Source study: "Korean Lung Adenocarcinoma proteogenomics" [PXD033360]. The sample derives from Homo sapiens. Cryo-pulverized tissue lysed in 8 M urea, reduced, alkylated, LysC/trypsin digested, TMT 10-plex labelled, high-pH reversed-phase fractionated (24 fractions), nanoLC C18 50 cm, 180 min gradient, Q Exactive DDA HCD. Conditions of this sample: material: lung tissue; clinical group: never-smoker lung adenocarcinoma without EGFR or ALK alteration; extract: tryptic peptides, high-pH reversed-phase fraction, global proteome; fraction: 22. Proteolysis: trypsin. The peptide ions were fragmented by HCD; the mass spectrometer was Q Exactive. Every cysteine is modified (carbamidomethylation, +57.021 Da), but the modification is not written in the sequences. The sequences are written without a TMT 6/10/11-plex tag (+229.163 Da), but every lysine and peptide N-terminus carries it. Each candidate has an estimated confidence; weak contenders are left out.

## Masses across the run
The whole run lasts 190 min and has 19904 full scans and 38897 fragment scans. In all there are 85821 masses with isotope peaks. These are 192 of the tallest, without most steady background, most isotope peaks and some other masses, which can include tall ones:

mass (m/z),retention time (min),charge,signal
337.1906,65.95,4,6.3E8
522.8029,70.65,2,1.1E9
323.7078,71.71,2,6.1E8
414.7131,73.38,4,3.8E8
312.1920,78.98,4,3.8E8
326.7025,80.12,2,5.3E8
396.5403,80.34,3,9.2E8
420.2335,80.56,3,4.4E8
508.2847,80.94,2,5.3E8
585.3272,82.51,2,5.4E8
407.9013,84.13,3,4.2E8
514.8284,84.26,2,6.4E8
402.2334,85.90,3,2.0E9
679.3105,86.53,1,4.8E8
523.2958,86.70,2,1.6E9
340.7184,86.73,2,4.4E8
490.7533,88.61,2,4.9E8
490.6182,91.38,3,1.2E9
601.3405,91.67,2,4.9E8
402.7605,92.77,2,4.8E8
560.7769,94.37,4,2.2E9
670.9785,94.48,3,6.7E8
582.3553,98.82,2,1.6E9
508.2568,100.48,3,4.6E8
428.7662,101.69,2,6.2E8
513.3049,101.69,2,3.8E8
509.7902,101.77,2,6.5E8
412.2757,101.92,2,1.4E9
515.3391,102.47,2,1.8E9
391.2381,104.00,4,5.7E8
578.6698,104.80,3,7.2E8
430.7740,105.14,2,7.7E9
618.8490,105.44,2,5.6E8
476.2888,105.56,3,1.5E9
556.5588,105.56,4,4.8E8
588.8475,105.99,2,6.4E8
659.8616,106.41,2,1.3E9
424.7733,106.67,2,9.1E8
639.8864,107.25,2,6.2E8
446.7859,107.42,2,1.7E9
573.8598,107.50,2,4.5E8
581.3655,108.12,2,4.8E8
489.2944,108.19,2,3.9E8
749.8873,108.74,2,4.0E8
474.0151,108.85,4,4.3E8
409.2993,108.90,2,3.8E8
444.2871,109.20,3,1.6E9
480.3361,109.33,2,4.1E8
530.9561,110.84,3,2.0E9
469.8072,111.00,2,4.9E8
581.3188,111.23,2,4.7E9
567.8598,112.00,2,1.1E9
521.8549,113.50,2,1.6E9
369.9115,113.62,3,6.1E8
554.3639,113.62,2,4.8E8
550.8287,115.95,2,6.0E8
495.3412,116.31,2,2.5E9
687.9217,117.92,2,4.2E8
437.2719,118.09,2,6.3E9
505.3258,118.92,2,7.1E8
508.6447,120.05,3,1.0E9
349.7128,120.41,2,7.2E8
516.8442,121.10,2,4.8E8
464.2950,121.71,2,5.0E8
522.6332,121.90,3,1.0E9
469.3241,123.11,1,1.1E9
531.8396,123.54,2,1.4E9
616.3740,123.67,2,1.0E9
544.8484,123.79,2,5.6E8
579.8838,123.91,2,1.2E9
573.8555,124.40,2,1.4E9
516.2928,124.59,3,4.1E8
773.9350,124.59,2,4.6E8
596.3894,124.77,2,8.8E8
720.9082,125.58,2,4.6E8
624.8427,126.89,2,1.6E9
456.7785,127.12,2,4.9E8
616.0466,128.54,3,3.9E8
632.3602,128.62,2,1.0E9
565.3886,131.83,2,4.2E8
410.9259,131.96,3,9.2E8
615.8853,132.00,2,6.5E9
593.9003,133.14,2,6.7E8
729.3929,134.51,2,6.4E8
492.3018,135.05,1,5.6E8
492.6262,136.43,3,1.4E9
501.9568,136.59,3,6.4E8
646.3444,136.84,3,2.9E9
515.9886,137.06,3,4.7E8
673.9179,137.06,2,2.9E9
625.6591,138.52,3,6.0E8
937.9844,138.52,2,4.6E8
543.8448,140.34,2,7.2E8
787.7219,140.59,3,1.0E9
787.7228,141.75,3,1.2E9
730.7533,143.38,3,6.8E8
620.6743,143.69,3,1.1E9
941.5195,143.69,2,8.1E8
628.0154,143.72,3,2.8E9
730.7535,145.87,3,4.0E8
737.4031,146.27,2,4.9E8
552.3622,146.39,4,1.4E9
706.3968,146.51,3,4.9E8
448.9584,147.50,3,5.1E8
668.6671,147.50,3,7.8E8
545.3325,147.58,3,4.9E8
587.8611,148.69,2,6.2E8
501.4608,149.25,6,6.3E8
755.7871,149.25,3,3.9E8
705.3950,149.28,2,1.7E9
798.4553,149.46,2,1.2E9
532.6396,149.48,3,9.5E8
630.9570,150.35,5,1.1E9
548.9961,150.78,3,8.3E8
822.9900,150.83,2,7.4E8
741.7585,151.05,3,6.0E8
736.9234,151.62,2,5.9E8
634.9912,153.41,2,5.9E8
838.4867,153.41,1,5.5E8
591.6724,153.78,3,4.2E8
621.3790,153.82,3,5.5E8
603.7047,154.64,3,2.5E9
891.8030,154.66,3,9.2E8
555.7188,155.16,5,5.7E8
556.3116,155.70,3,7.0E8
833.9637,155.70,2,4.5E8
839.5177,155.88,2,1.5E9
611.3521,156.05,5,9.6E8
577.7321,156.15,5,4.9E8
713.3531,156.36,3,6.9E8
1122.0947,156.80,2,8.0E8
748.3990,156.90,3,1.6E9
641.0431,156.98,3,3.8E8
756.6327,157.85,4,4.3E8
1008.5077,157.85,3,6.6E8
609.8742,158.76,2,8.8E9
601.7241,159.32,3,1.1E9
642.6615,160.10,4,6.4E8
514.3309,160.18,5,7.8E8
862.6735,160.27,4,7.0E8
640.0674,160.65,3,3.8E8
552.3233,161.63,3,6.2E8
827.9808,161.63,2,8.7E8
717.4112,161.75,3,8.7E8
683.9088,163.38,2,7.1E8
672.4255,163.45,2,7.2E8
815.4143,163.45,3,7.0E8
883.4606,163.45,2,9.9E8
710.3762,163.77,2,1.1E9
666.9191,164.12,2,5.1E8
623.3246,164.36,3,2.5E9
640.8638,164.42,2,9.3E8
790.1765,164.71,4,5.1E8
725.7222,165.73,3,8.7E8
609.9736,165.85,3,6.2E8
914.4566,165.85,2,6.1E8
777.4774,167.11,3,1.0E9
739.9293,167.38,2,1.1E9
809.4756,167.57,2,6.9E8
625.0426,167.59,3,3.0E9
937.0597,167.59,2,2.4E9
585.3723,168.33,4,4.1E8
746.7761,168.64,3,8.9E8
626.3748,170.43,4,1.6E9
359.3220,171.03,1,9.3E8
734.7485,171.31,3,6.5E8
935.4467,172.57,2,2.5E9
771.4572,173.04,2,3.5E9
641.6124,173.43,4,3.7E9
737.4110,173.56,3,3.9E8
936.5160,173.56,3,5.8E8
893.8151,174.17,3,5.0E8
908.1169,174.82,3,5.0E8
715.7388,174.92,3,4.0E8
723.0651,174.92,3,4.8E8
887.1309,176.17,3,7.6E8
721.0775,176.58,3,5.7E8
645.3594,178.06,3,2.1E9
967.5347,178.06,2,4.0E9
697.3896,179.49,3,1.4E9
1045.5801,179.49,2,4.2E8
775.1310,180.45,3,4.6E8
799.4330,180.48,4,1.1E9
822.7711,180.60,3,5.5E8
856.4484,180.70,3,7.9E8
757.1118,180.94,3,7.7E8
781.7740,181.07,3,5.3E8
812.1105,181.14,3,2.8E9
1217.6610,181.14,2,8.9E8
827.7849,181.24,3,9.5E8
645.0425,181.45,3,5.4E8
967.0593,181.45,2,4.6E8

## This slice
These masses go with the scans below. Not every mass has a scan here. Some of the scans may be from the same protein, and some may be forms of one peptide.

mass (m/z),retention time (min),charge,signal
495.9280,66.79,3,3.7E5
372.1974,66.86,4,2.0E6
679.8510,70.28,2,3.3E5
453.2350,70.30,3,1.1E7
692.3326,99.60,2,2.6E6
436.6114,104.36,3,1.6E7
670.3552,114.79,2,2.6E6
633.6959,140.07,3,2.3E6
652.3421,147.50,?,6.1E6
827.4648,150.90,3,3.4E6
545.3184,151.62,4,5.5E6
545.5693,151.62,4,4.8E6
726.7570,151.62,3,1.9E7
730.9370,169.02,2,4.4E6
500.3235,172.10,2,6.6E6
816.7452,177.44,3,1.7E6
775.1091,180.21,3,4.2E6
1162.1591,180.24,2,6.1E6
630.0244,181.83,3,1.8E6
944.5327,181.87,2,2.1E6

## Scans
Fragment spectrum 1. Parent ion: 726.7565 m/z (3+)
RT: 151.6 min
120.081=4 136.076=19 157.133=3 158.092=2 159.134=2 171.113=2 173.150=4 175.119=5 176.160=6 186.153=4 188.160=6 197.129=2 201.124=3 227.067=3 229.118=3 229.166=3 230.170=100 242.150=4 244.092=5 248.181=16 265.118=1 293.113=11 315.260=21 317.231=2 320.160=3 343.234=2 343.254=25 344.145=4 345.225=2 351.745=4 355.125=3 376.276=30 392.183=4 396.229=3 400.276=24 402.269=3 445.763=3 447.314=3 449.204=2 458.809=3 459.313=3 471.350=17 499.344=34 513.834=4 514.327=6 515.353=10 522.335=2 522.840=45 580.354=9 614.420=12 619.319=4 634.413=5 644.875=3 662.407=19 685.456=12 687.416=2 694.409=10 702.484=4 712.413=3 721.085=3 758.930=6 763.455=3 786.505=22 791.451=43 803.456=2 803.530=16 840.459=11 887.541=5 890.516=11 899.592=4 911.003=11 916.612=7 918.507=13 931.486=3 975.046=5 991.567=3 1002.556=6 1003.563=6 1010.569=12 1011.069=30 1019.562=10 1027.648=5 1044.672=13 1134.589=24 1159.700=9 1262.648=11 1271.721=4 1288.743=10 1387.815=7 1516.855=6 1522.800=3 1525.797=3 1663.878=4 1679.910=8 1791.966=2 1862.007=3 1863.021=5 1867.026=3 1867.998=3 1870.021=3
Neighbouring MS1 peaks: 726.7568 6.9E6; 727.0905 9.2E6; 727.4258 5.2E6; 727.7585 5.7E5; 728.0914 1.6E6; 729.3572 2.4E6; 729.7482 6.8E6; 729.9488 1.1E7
Top hit: LGVYEVEDQITAVRK
Estimated confidence: very strong
Peaks accounted for: 376.276 = y1 +K; 702.484 = y4 +AVR; 351.745 = y4^2; 803.530 = y5 +T; 402.269 = y5^2; 916.612 = y6 +I; 458.809 = y6^2; 1044.672 = y7 +Q; 522.840 = y7^2; 1159.700 = y8 +D; 580.354 = y8^2; 1288.743 = y9 +E; 644.875 = y9^2; 1387.815 = y10 +V; 694.409 = y10^2; 1516.855 = y11 +E; 758.930 = y11^2; 1679.910 = y12 +Y; 840.459 = y12^2; 918.507 = y14^2 +GV; 343.254 = b1 +L; 400.276 = b2 +G; 499.344 = b3 +V; 662.407 = b4 +Y; 791.451 = b5 +E; 890.516 = b6 +V; 1019.562 = b7 +E; 1134.589 = b8 +D; 1262.648 = b9 +Q; 515.353 = y2-NH3; 614.420 = y3-NH3; 685.456 = y4-NH3; 343.234 = y4-NH3^2; 786.505 = y5-NH3; 899.592 = y6-NH3; 1027.648 = y7-NH3; 513.834 = y7-H2O^2; 514.327 = y7-NH3^2; 1271.721 = y9-NH3; 315.260 = a1; 471.350 = a3; 634.413 = a4; 763.455 = a5; 991.567 = a7; 721.085 = parent-NH3^3; 171.113 = internal AV; 201.124 = internal EV-CO; 229.118 = internal EV; 242.150 = internal QI; 244.092 = internal DQ; 265.118 = internal YE-CO; 293.113 = internal YE; 320.160 = internal GVY; 344.145 = internal VED; 392.183 = internal VYE; 449.204 = internal GVYE; 136.076 = immonium Y; 230.170 = tag ion

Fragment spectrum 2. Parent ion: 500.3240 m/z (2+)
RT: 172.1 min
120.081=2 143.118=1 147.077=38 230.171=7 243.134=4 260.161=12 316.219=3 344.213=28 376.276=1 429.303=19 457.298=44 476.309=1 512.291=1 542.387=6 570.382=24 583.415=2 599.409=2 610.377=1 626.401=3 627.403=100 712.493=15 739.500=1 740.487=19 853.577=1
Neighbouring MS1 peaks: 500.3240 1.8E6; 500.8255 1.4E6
Top hit: NLIGILQ
Estimated confidence: moderate
Other candidates: NILGLLQ (very weak)
Leucine and isoleucine cannot be told apart here.
Peaks accounted for, taking the likeliest candidate: 147.077 = y1 +Q; 260.161 = y2 +L; 344.213 = b1 +N; 457.298 = b2 +L; 570.382 = b3 +I; 627.403 = b4 +G; 740.487 = b5 +I; 853.577 = b6 +L; 243.134 = y2-NH3; 610.377 = b4-NH3; 316.219 = a1; 429.303 = a2; 542.387 = a3; 599.409 = a4; 712.493 = a5; 230.171 = tag ion

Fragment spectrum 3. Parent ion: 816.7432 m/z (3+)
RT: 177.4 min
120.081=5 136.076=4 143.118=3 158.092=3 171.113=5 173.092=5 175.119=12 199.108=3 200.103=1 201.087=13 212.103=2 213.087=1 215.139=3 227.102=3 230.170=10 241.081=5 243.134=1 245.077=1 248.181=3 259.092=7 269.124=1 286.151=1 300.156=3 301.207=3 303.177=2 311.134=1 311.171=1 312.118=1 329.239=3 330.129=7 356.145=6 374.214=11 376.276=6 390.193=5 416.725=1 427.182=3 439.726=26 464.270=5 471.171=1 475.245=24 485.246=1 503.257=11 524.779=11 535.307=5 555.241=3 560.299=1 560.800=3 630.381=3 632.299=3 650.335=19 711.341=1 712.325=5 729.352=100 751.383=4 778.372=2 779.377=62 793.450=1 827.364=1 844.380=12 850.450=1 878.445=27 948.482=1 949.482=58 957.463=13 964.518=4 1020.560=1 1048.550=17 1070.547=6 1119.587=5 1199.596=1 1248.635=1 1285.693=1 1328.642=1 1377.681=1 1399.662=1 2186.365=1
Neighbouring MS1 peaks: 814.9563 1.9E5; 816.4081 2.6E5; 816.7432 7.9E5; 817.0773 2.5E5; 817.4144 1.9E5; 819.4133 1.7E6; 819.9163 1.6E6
Top hit: AYADEVAVAEELLDPEEAQR as its M+1 isotope
Estimated confidence: very strong
Peaks accounted for: 175.119 = y1 +R; 303.177 = y2 +Q; 374.214 = y3 +A; 503.257 = y4 +E; 632.299 = y5 +E; 729.352 = y6 +P; 844.380 = y7 +D; 957.463 = y8 +L; 1070.547 = y9 +L; 1199.596 = y10 +E; 1328.642 = y11 +E; 1399.662 = y12 +A; 301.207 = b1 +A; 464.270 = b2 +Y; 535.307 = b3 +A; 650.335 = b4 +D; 779.377 = b5 +E; 878.445 = b6 +V; 949.482 = b7 +A; 1048.550 = b8 +V; 1119.587 = b9 +A; 1248.635 = b10 +E; 1377.681 = b11 +E; 158.092 = y1-NH3; 286.151 = y2-NH3; 485.246 = y4-H2O; 711.341 = y6-H2O; 712.325 = y6-NH3; 751.383 = a5; 850.450 = a6; 1020.560 = a8; 143.118 = internal VA-CO; 171.113 = internal VA; 173.092 = internal AE-CO; 199.108 = internal PE-CO; 200.103 = internal AQ; 201.087 = internal AE; 213.087 = internal DP; 215.139 = internal EL-CO; 227.102 = internal PE; 241.081 = internal EE-H2O; 243.134 = internal EL; 245.077 = internal DE; 259.092 = internal EE; 300.156 = internal EVA; 312.118 = internal AEE-H2O; 330.129 = internal AEE; 356.145 = internal PEE; 427.182 = internal PEEA; 471.171 = internal DPEE; 555.241 = internal PEEAQ; 136.076 = immonium Y; 230.170 = tag ion

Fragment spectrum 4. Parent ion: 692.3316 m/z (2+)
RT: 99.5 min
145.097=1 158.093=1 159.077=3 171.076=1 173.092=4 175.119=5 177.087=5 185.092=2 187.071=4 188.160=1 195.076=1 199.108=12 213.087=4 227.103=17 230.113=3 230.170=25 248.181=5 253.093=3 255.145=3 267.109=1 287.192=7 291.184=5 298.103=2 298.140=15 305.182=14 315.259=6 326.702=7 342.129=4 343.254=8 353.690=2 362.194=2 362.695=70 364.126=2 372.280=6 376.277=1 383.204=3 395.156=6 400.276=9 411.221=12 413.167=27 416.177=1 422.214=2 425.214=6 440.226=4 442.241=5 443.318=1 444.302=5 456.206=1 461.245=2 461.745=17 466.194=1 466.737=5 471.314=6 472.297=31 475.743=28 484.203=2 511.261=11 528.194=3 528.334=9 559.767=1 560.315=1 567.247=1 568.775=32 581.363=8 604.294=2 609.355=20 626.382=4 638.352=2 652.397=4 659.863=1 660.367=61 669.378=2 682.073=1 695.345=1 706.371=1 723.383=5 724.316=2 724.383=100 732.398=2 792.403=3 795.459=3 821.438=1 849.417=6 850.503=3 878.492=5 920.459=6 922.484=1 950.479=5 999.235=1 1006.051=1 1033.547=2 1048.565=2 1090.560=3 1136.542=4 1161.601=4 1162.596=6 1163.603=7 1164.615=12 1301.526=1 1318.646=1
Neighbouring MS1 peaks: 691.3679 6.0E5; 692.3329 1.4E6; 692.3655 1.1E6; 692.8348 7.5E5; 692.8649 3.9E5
Top hit: LEHDPEADATG
Estimated confidence: very strong
Peaks accounted for: 177.087 = y2 +TG; 343.254 = b1 +L; 472.297 = b2 +E; 609.355 = b3 +H; 724.383 = b4 +D; 821.438 = b5 +P; 411.221 = b5^2; 950.479 = b6 +E; 475.743 = b6^2; 511.261 = b7^2 +A; 1136.542 = b8 +D; 568.775 = b8^2; 604.294 = b9^2 +A; 159.077 = y2-H2O; 230.113 = y3-H2O; 416.177 = y5-H2O; 706.371 = b4-H2O; 466.737 = b6-H2O^2; 559.767 = b8-H2O^2; 315.259 = a1; 444.302 = a2; 581.363 = a3; 922.484 = a6; 298.140 = internal PEA; 342.129 = internal DPE; 413.167 = internal DPEA; 484.203 = internal PEADA; 230.170 = tag ion

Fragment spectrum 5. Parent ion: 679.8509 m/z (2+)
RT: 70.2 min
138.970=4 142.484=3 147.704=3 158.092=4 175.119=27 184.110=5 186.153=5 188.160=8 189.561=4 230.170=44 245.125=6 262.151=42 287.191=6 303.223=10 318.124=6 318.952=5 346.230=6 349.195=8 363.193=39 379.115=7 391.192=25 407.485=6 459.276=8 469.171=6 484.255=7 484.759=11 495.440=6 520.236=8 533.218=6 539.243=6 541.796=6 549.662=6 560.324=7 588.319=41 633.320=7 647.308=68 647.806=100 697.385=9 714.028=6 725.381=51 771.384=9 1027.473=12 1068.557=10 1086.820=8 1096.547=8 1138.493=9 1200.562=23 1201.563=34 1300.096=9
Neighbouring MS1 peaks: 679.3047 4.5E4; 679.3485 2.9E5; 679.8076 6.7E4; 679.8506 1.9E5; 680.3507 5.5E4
Top hit: TQEHIEESR as its M+1 isotope
Estimated confidence: very strong
Peaks accounted for: 175.119 = y1 +R; 262.151 = y2 +S; 391.192 = y3 +E; 520.236 = y4 +E; 633.320 = y5 +I; 1027.473 = y8 +QEH; 459.276 = b2 +TQ; 588.319 = b3 +E; 725.381 = b4 +H; 363.193 = b4^2; 484.255 = b6^2 +IE; 1096.547 = b7 +E; 158.092 = y1-NH3; 245.125 = y2-NH3; 303.223 = a1; 560.324 = a3; 697.385 = a4; 1068.557 = a7; 230.170 = tag ion; 484.759 = b6^2 isotope

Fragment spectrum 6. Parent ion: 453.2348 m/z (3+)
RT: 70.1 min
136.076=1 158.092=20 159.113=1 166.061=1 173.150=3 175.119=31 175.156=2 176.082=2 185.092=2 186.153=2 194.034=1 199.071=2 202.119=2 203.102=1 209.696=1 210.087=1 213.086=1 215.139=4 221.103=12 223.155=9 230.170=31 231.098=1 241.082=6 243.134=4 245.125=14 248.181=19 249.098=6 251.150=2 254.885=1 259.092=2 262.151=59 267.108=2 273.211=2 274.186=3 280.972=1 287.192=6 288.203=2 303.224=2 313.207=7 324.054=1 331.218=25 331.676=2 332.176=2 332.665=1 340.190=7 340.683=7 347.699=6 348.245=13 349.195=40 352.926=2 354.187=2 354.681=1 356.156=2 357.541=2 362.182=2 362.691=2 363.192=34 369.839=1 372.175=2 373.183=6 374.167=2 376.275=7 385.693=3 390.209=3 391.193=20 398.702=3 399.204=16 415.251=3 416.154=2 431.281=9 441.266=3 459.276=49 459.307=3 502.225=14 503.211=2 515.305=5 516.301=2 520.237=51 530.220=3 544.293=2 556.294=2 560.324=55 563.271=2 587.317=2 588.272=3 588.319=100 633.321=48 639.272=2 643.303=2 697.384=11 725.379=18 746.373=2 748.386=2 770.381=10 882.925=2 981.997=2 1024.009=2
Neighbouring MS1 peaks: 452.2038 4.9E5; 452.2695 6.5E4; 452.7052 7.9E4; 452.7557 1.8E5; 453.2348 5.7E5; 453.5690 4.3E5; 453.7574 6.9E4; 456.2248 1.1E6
Top hit: TQEHIEESR
Estimated confidence: very strong
Peaks accounted for: 175.119 = y1 +R; 262.151 = y2 +S; 391.193 = y3 +E; 520.237 = y4 +E; 633.321 = y5 +I; 770.381 = y6 +H; 385.693 = y6^2; 331.218 = b1 +T; 459.276 = b2 +Q; 588.319 = b3 +E; 725.379 = b4 +H; 363.192 = b4^2; 158.092 = y1-NH3; 245.125 = y2-NH3; 373.183 = y3-H2O; 374.167 = y3-NH3; 502.225 = y4-H2O; 503.211 = y4-NH3; 441.266 = b2-H2O; 354.187 = b4-H2O^2; 354.681 = b4-NH3^2; 303.224 = a1; 431.281 = a2; 560.324 = a3; 697.384 = a4; 215.139 = internal IE-CO; 223.155 = internal HI-CO; 231.098 = internal EE-CO; 241.082 = internal EE-H2O; 243.134 = internal IE; 249.098 = internal EH-H2O; 251.150 = internal HI; 259.092 = internal EE; 267.108 = internal EH; 372.175 = internal IEE; 230.170 = tag ion

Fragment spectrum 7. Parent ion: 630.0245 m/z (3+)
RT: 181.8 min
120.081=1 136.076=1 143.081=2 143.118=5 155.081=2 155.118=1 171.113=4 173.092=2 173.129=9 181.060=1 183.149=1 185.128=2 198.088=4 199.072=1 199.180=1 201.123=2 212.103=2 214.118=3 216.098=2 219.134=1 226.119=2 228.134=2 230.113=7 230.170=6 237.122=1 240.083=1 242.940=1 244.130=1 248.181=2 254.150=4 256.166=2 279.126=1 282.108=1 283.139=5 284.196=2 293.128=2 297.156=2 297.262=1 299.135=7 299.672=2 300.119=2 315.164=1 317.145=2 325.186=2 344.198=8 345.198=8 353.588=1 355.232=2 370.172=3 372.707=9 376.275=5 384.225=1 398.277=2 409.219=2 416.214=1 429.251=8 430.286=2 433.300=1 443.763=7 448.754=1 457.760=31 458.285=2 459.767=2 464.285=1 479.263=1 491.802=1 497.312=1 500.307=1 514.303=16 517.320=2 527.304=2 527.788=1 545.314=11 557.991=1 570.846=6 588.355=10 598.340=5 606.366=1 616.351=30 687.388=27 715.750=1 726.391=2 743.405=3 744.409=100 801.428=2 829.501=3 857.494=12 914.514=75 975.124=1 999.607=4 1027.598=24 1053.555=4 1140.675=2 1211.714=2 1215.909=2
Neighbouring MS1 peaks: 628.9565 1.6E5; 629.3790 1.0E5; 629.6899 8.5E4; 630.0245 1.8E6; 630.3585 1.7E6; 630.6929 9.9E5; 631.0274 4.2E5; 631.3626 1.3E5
Top hit: DLSAAGIGLLAAATQSLS
Estimated confidence: very strong
Peaks accounted for: 219.134 = y2 +LS; 345.198 = b1 +D; 458.285 = b2 +L; 545.314 = b3 +S; 616.351 = b4 +A; 687.388 = b5 +A; 744.409 = b6 +G; 857.494 = b7 +I; 914.514 = b8 +G; 1027.598 = b9 +L; 1140.675 = b10 +L; 1211.714 = b11 +A; 201.123 = y2-H2O; 416.214 = y4-H2O; 527.304 = b3-H2O; 598.340 = b4-H2O; 726.391 = b6-H2O; 430.286 = a2; 517.320 = a3; 588.355 = a4; 829.501 = a7; 999.607 = a9; 143.081 = internal AA; 143.118 = internal GI-CO; 155.081 = internal AT-H2O; 171.113 = internal GI; 173.092 = internal AT; 185.128 = internal LA; 198.088 = internal QS-H2O; 212.103 = internal TQ-H2O; 214.118 = internal AAA; 216.098 = internal QS; 226.119 = internal AAT-H2O; 228.134 = internal GIG; 230.113 = internal TQ; 244.130 = internal AAT; 256.166 = internal LAA; 284.196 = internal IGL; 299.135 = internal TQS-H2O; 315.164 = internal AAAT; 317.145 = internal TQS; 355.232 = internal GLLA; 230.170 = tag ion

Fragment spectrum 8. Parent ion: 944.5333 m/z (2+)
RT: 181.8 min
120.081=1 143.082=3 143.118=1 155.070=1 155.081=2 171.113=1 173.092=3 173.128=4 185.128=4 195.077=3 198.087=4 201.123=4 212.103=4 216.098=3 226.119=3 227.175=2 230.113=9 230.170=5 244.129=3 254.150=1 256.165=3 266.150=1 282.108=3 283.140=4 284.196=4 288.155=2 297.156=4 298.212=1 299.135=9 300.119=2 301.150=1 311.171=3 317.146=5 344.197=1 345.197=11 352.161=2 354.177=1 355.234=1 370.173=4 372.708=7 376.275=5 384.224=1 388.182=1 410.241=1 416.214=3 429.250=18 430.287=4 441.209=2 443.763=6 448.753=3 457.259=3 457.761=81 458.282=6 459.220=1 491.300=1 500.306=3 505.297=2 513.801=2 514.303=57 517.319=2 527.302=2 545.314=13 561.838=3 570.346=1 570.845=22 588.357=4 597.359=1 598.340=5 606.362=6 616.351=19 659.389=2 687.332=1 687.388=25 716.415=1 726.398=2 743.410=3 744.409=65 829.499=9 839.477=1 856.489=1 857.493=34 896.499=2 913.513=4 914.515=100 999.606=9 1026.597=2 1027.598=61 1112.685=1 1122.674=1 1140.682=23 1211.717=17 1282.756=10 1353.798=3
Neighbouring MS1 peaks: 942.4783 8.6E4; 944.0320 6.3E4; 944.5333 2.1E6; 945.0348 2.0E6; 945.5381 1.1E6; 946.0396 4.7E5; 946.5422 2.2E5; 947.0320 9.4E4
The same neutral mass as scan 7, at another charge and at about the same time. Recurring here: scan 7's b4, b5, b6, b7, b8, b9, b10 and b11.
Top hit: DLSAAGIGLLAAATQSLS
Estimated confidence: very strong
Peaks accounted for: 345.197 = b1 +D; 458.282 = b2 +L; 545.314 = b3 +S; 616.351 = b4 +A; 687.388 = b5 +A; 744.409 = b6 +G; 857.493 = b7 +I; 914.515 = b8 +G; 1027.598 = b9 +L; 1140.682 = b10 +L; 1211.717 = b11 +A; 1282.756 = b12 +A; 1353.798 = b13 +A; 201.123 = y2-H2O; 288.155 = y3-H2O; 416.214 = y4-H2O; 527.302 = b3-H2O; 598.340 = b4-H2O; 726.398 = b6-H2O; 839.477 = b7-H2O; 896.499 = b8-H2O; 1122.674 = b10-H2O; 430.287 = a2; 517.319 = a3; 588.357 = a4; 659.389 = a5; 716.415 = a6; 829.499 = a7; 999.606 = a9; 1112.685 = a10; 143.082 = internal AA; 143.118 = internal GI-CO; 155.081 = internal AT-H2O; 171.113 = internal GI; 173.092 = internal AT; 185.128 = internal LA; 198.087 = internal QS-H2O; 212.103 = internal TQ-H2O; 216.098 = internal QS; 226.119 = internal AAT-H2O; 227.175 = internal LL; 230.113 = internal TQ; 244.129 = internal AAT; 256.165 = internal LAA; 283.140 = internal ATQ-H2O; 284.196 = internal IGL; 298.212 = internal LLA; 299.135 = internal TQS-H2O; 301.150 = internal ATQ; 317.146 = internal TQS; 355.234 = internal GLLA; 388.182 = internal ATQS; 230.170 = tag ion

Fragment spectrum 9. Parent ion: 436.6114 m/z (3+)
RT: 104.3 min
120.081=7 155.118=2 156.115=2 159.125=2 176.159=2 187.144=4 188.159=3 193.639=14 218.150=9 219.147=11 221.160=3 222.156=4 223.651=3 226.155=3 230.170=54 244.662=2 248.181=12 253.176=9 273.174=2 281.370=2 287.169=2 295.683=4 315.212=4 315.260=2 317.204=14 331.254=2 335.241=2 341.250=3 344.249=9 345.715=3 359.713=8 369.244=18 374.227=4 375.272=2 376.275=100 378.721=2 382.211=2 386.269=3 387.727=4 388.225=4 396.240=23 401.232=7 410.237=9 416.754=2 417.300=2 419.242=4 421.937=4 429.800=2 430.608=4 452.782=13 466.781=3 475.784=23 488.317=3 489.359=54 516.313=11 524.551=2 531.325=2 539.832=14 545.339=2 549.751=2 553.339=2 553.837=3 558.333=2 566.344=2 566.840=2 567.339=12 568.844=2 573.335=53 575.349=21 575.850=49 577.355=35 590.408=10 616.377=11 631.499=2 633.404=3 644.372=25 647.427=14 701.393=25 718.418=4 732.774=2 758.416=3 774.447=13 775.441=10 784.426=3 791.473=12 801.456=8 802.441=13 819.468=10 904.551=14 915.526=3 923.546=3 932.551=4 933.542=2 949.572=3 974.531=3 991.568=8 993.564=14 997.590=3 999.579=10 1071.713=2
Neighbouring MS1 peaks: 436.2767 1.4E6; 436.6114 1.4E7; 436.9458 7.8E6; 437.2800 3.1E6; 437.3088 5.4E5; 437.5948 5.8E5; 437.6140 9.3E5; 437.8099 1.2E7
Top hit: RFGAGTLK
Estimated confidence: very strong
Peaks accounted for: 376.275 = y1 +K; 489.359 = y2 +L; 590.408 = y3 +T; 647.427 = y4 +G; 386.269 = b1 +R; 193.639 = b1^2; 295.683 = b3^2 +FG; 718.418 = b5 +AG; 359.713 = b5^2; 819.468 = b6 +T; 410.237 = b6^2; 932.551 = b7 +L; 466.781 = b7^2; 315.212 = y4-H2O^2; 904.551 = y7-H2O; 452.782 = y7-H2O^2; 516.313 = b2-NH3; 573.335 = b3-NH3; 287.169 = b3-NH3^2; 644.372 = b4-NH3; 701.393 = b5-NH3; 801.456 = b6-H2O; 802.441 = b6-NH3; 401.232 = b6-H2O^2; 915.526 = b7-NH3; 791.473 = a6; 430.608 = parent-H2O^3; 120.081 = immonium F; 230.170 = tag ion

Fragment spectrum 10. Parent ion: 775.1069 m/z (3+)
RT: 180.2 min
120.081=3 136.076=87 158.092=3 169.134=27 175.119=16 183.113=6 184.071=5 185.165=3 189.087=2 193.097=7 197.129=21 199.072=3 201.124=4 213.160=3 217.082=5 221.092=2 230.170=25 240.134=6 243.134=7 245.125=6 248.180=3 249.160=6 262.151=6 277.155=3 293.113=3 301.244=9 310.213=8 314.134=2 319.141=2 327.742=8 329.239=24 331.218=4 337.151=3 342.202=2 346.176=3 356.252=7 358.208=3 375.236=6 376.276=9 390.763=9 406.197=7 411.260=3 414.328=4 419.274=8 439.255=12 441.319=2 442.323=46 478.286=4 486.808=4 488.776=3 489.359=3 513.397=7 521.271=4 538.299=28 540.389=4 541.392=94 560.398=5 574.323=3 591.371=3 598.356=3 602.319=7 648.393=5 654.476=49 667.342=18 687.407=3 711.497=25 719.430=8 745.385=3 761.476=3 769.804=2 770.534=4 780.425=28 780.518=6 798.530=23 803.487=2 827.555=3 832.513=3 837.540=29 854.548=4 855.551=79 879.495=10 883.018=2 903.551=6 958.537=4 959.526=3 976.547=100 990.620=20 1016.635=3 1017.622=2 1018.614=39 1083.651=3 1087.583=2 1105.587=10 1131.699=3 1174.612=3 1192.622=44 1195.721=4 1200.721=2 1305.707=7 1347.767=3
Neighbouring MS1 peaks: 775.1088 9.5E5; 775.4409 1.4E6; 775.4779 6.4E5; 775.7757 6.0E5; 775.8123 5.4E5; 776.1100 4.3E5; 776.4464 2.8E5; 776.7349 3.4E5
Top hit: VLVLGSGYISEPVLEYLSR
Estimated confidence: very strong
Peaks accounted for: 175.119 = y1 +R; 262.151 = y2 +S; 375.236 = y3 +L; 538.299 = y4 +Y; 667.342 = y5 +E; 780.425 = y6 +L; 879.495 = y7 +V; 976.547 = y8 +P; 488.776 = y8^2; 1105.587 = y9 +E; 1192.622 = y10 +S; 1305.707 = y11 +I; 329.239 = b1 +V; 442.323 = b2 +L; 541.392 = b3 +V; 654.476 = b4 +L; 711.497 = b5 +G; 798.530 = b6 +S; 855.551 = b7 +G; 1018.614 = b8 +Y; 1131.699 = b9 +I; 1347.767 = b11 +SE; 158.092 = y1-NH3; 245.125 = y2-NH3; 358.208 = y3-NH3; 521.271 = y4-NH3; 958.537 = y8-H2O; 959.526 = y8-NH3; 1087.583 = y9-H2O; 1174.612 = y10-H2O; 780.518 = b6-H2O; 837.540 = b7-H2O; 1200.721 = b10-H2O; 301.244 = a1; 414.328 = a2; 513.397 = a3; 770.534 = a6; 827.555 = a7; 990.620 = a8; 169.134 = internal PV-CO; 183.113 = internal IS-H2O; 185.165 = internal LV-CO; 189.087 = internal SE-CO; 193.097 = internal GY-CO; 197.129 = internal PV; 199.072 = internal SE-H2O; 201.124 = internal IS; 213.160 = internal LV; 217.082 = internal SE; 221.092 = internal GY; 243.134 = internal LE; 249.160 = internal YI-CO; 277.155 = internal YI; 293.113 = internal EY; 310.213 = internal PVL; 314.134 = internal SEP; 342.202 = internal VLE; 406.197 = internal LEY; 439.255 = internal EPVL; 602.319 = internal PVLEY; 136.076 = immonium Y; 230.170 = tag ion

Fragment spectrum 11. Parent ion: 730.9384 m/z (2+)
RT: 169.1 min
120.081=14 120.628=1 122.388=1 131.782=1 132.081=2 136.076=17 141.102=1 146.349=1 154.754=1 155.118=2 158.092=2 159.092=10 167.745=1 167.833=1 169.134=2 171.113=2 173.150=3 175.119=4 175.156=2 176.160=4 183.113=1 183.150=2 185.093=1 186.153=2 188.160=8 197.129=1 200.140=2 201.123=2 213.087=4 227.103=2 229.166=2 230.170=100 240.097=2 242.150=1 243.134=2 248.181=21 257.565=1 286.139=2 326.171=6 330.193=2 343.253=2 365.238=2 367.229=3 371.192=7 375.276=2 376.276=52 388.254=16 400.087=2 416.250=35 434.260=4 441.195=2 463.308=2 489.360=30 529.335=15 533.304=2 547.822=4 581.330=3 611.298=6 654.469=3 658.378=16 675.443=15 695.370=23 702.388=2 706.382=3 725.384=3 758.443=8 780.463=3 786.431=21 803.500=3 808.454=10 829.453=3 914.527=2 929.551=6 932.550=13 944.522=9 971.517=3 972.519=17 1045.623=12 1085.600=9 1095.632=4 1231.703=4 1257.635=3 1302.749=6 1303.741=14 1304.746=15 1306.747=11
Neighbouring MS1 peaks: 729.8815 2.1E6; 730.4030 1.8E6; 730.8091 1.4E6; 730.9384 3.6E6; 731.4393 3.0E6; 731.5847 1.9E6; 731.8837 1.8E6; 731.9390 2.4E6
Top hit: WIEQWIK
Estimated confidence: very strong
Peaks accounted for: 376.276 = y1 +K; 489.360 = y2 +I; 675.443 = y3 +W; 803.500 = y4 +Q; 932.550 = y5 +E; 1045.623 = y6 +I; 416.250 = b1 +W; 529.335 = b2 +I; 658.378 = b3 +E; 786.431 = b4 +Q; 972.519 = b5 +W; 1085.600 = b6 +I; 914.527 = y5-H2O; 388.254 = a1; 758.443 = a4; 944.522 = a5; 243.134 = internal IE; 371.192 = internal IEQ; 159.092 = immonium W; 230.170 = tag ion

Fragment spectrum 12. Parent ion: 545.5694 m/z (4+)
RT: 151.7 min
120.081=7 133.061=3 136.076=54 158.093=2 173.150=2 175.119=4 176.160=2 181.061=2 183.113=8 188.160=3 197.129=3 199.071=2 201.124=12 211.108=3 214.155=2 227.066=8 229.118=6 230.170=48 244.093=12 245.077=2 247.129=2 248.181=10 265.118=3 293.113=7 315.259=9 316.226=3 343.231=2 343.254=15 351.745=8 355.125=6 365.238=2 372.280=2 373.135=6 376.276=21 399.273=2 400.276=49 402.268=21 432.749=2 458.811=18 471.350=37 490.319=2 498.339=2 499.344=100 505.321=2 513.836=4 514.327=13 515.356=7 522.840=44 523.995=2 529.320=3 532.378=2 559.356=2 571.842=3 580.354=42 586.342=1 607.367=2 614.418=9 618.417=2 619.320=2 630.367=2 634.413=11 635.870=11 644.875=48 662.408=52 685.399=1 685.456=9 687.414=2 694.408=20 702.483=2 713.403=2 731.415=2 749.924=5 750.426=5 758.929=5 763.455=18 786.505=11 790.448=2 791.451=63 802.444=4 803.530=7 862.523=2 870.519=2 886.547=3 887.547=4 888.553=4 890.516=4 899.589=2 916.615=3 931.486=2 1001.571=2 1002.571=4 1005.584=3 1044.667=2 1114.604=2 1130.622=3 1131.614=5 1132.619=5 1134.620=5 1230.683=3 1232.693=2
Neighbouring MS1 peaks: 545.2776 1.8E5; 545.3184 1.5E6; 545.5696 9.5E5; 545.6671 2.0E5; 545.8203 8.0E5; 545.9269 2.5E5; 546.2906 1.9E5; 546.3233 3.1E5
Top hit: LGVYEVEDQITAVRK as its M+1 isotope
Estimated confidence: very strong
Peaks accounted for: 376.276 = y1 +K; 532.378 = y2 +R; 316.226 = y3^2 +V; 702.483 = y4 +A; 351.745 = y4^2; 803.530 = y5 +T; 402.268 = y5^2; 916.615 = y6 +I; 458.811 = y6^2; 1044.667 = y7 +Q; 522.840 = y7^2; 580.354 = y8^2 +D; 644.875 = y9^2 +E; 694.408 = y10^2 +V; 758.929 = y11^2 +E; 343.254 = b1 +L; 400.276 = b2 +G; 499.344 = b3 +V; 662.408 = b4 +Y; 791.451 = b5 +E; 890.516 = b6 +V; 614.418 = y3-NH3; 685.456 = y4-NH3; 343.231 = y4-NH3^2; 786.505 = y5-NH3; 899.589 = y6-NH3; 513.836 = y7-H2O^2; 514.327 = y7-NH3^2; 571.842 = y8-NH3^2; 635.870 = y9-H2O^2; 685.399 = y10-H2O^2; 749.924 = y11-H2O^2; 315.259 = a1; 372.280 = a2; 471.350 = a3; 634.413 = a4; 763.455 = a5; 862.523 = a6; 201.124 = internal EV-CO; 211.108 = internal EV-H2O; 227.066 = internal ED-H2O; 229.118 = internal EV; 244.093 = internal DQ; 245.077 = internal ED; 265.118 = internal YE-CO; 293.113 = internal YE; 355.125 = internal EDQ-H2O; 373.135 = internal EDQ; 136.076 = immonium Y; 230.170 = tag ion; 750.426 = y11-H2O^2 isotope

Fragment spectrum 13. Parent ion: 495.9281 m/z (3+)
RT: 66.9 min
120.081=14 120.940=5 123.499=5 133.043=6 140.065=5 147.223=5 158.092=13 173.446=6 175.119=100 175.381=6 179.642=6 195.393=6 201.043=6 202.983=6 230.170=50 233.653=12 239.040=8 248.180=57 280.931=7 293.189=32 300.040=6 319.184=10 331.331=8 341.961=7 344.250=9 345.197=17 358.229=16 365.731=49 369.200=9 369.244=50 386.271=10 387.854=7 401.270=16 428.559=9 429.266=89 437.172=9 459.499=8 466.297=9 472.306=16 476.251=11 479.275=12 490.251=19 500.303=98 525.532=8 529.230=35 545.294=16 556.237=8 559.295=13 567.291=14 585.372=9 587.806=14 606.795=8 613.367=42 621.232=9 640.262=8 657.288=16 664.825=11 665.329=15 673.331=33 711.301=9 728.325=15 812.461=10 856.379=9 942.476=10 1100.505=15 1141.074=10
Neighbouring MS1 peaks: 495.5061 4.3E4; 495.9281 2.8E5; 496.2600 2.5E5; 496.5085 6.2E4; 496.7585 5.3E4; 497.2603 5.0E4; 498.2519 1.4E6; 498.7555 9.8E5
Top hit: RPFQAQCGHR
Estimated confidence: very strong
Peaks accounted for: 175.119 = y1 +R; 369.200 = y3 +GH; 529.230 = y4 +C; 657.288 = y5 +Q; 728.325 = y6 +A; 856.379 = y7 +Q; 1100.505 = y9 +PF; 386.271 = b1 +R; 479.275 = b6^2; 559.295 = b7^2 +C; 587.806 = b8^2 +G; 158.092 = y1-NH3; 640.262 = y5-NH3; 711.301 = y6-NH3; 466.297 = b2-NH3; 233.653 = b2-NH3^2; 613.367 = b3-NH3; 812.461 = b5-NH3; 490.251 = parent-NH3^3; 120.081 = immonium F; 133.043 = immonium C(cam); 230.170 = tag ion

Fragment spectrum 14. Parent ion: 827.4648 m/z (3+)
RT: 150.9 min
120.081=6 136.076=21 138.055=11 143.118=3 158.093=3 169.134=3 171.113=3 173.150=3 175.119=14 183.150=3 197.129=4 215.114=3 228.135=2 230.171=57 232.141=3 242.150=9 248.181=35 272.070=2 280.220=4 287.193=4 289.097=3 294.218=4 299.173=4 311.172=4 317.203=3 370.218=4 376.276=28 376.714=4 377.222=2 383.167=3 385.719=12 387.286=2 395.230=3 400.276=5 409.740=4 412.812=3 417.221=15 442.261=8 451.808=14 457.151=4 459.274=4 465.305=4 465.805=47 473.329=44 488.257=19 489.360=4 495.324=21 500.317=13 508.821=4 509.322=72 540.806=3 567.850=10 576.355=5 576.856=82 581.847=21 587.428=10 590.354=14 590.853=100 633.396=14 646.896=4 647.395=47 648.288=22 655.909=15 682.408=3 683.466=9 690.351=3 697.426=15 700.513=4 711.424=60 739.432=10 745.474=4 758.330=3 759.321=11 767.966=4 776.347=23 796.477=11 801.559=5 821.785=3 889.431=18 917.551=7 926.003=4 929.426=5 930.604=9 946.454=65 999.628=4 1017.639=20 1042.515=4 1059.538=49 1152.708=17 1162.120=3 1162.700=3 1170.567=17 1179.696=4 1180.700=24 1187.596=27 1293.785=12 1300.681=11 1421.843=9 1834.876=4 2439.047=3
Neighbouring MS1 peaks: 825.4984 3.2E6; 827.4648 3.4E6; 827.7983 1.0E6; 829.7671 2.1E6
Top hit: KLTESYIQLGLQCAGGAGR
Estimated confidence: very strong
Peaks accounted for: 175.119 = y1 +R; 232.141 = y2 +G; 417.221 = y5 +GGA; 488.257 = y6 +A; 648.288 = y7 +C; 776.347 = y8 +Q; 889.431 = y9 +L; 946.454 = y10 +G; 1059.538 = y11 +L; 1187.596 = y12 +Q; 1300.681 = y13 +I; 587.428 = b1 +K; 294.218 = b1^2; 700.513 = b2 +L; 801.559 = b3 +T; 930.604 = b4 +E; 465.805 = b4^2; 1017.639 = b5 +S; 509.322 = b5^2; 1180.700 = b6 +Y; 590.853 = b6^2; 1293.785 = b7 +I; 647.395 = b7^2; 1421.843 = b8 +Q; 711.424 = b8^2; 767.966 = b9^2 +L; 796.477 = b10^2 +G; 158.093 = y1-NH3; 215.114 = y2-NH3; 759.321 = y8-NH3; 929.426 = y10-NH3; 1042.515 = y11-NH3; 1170.567 = y12-NH3; 999.628 = b5-H2O; 500.317 = b5-H2O^2; 581.847 = b6-H2O^2; 1152.708 = a6; 821.785 = parent-NH3^3; 143.118 = internal LG-CO; 171.113 = internal LG; 242.150 = internal IQ; 289.097 = internal QC; 299.173 = internal QLG; 136.076 = immonium Y; 230.171 = tag ion

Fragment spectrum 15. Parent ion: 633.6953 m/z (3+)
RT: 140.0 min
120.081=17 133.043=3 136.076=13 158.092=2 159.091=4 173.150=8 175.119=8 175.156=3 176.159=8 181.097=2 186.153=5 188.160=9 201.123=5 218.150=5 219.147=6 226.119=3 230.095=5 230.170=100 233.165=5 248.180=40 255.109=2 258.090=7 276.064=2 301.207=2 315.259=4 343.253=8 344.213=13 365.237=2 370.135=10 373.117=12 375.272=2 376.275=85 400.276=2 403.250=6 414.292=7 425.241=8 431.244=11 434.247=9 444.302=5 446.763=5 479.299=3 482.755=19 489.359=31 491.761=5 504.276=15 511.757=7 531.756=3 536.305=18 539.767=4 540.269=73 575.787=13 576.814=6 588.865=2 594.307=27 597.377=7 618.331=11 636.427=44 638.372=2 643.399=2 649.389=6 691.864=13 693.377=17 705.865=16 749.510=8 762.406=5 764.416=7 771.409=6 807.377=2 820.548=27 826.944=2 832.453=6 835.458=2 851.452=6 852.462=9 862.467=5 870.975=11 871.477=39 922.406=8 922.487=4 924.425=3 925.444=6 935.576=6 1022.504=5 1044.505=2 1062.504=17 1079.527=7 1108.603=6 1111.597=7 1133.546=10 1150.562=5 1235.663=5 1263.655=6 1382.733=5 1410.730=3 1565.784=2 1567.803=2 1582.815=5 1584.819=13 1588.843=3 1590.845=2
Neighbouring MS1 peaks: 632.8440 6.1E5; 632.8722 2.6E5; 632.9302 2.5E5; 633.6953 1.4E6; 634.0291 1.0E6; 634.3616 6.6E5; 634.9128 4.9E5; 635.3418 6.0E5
Top hit: NSYVRDDAIFIK
Estimated confidence: very strong
Peaks accounted for: 376.275 = y1 +K; 489.359 = y2 +I; 636.427 = y3 +F; 749.510 = y4 +I; 820.548 = y5 +A; 935.576 = y6 +D; 344.213 = b1 +N; 431.244 = b2 +S; 594.307 = b3 +Y; 693.377 = b4 +V; 425.241 = b5^2 +R; 482.755 = b6^2 +D; 1079.527 = b7 +D; 540.269 = b7^2; 1150.562 = b8 +A; 575.787 = b8^2; 1263.655 = b9 +I; 1410.730 = b10 +F; 705.865 = b10^2; 762.406 = b11^2 +I; 832.453 = b5-NH3; 1062.504 = b7-NH3; 531.756 = b7-NH3^2; 1133.546 = b8-NH3; 403.250 = a2; 1235.663 = a9; 1382.733 = a10; 120.081 = immonium F; 136.076 = immonium Y; 230.170 = tag ion

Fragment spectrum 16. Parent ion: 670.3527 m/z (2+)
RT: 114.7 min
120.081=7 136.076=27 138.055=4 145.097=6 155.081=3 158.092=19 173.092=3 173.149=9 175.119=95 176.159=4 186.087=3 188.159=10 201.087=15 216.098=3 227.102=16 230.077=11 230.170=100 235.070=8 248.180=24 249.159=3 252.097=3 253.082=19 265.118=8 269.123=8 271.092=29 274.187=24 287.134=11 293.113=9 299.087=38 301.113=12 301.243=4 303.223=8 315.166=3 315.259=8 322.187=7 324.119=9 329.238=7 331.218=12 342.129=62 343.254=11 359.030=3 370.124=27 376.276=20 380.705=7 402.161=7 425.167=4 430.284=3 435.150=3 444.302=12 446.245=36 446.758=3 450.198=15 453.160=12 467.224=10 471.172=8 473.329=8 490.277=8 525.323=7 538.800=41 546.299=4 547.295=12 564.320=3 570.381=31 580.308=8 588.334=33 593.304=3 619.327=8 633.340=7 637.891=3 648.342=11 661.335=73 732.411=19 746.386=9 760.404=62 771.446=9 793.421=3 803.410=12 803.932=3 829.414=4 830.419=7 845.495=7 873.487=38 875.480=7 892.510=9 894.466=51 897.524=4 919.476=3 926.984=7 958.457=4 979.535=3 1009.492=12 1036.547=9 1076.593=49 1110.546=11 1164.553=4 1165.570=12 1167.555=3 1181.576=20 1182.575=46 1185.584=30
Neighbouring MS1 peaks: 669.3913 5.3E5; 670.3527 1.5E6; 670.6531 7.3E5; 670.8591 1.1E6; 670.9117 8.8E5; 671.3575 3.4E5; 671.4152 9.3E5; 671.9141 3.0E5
Top hit: TDTNVLYER
Estimated confidence: strong
Peaks accounted for: 175.119 = y1 +R; 467.224 = y3 +YE; 580.308 = y4 +L; 793.421 = y6 +NV; 894.466 = y7 +T; 1009.492 = y8 +D; 331.218 = b1 +T; 446.245 = b2 +D; 547.295 = b3 +T; 661.335 = b4 +N; 760.404 = b5 +V; 873.487 = b6 +L; 1036.547 = b7 +Y; 158.092 = y1-NH3; 287.134 = y2-NH3; 450.198 = y3-NH3; 303.223 = a1; 633.340 = a4; 732.411 = a5; 845.495 = a6; 315.166 = internal TNV; 136.076 = immonium Y; 230.170 = tag ion

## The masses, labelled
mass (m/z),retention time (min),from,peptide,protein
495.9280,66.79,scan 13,RPFQAQCGHR,TRAF2
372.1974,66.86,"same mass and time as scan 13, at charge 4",RPFQAQCGHR,TRAF2
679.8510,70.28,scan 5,TQEHIEESR as its M+1 isotope,FAP
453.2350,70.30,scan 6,TQEHIEESR,FAP
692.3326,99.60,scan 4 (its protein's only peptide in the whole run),LEHDPEADATG,ERAP1 (rests on one peptide)
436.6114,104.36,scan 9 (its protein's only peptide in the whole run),RFGAGTLK,RABL3 (rests on one peptide)
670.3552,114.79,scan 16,TDTNVLYER,AK6
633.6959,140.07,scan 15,NSYVRDDAIFIK,TRAF2
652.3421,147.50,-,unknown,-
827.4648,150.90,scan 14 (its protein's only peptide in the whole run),KLTESYIQLGLQCAGGAGR,PLXND1 (rests on one peptide)
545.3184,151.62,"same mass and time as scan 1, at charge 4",LGVYEVEDQITAVRK,FAP
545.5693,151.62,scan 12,LGVYEVEDQITAVRK as its M+1 isotope,FAP
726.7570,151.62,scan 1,LGVYEVEDQITAVRK,FAP
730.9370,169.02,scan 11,WIEQWIK,AK6
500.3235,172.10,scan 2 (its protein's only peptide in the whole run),NLIGILQ (I or L uncertain),GIMAP8 (or a close relative) (rests on one peptide)
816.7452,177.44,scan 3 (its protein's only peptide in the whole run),AYADEVAVAEELLDPEEAQR as its M+1 isotope,PLXND1 (rests on one peptide)
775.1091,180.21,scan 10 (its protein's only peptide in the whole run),VLVLGSGYISEPVLEYLSR,AASS (rests on one peptide)
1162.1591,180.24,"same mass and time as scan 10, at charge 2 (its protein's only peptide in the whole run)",VLVLGSGYISEPVLEYLSR,AASS (rests on one peptide)
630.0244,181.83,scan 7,DLSAAGIGLLAAATQSLS,MATR3
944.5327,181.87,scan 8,DLSAAGIGLLAAATQSLS,MATR3

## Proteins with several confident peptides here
- Scans 1, 5, 6 and 12: 2 peptides of Prolyl endopeptidase FAP (FAP, Q12884). These scans cover residues 335-343 and 592-606 of its 760 residues.
- Scans 3 and 14: 2 peptides of Plexin-D1 (PLXND1, Q9Y4D7). These scans cover residues 333-351 and 1145-1164 of its 1925 residues.
- Scans 11 and 16: 2 peptides of Adenylate kinase isoenzyme 6 (AK6, Q9Y3D8). These scans cover residues 97-105 and 162-168 of its 172 residues.
- Scans 13 and 15: 2 peptides of TNF receptor-associated factor 2 (TRAF2, Q12933). These scans cover residues 43-52 and 482-493 of its 501 residues.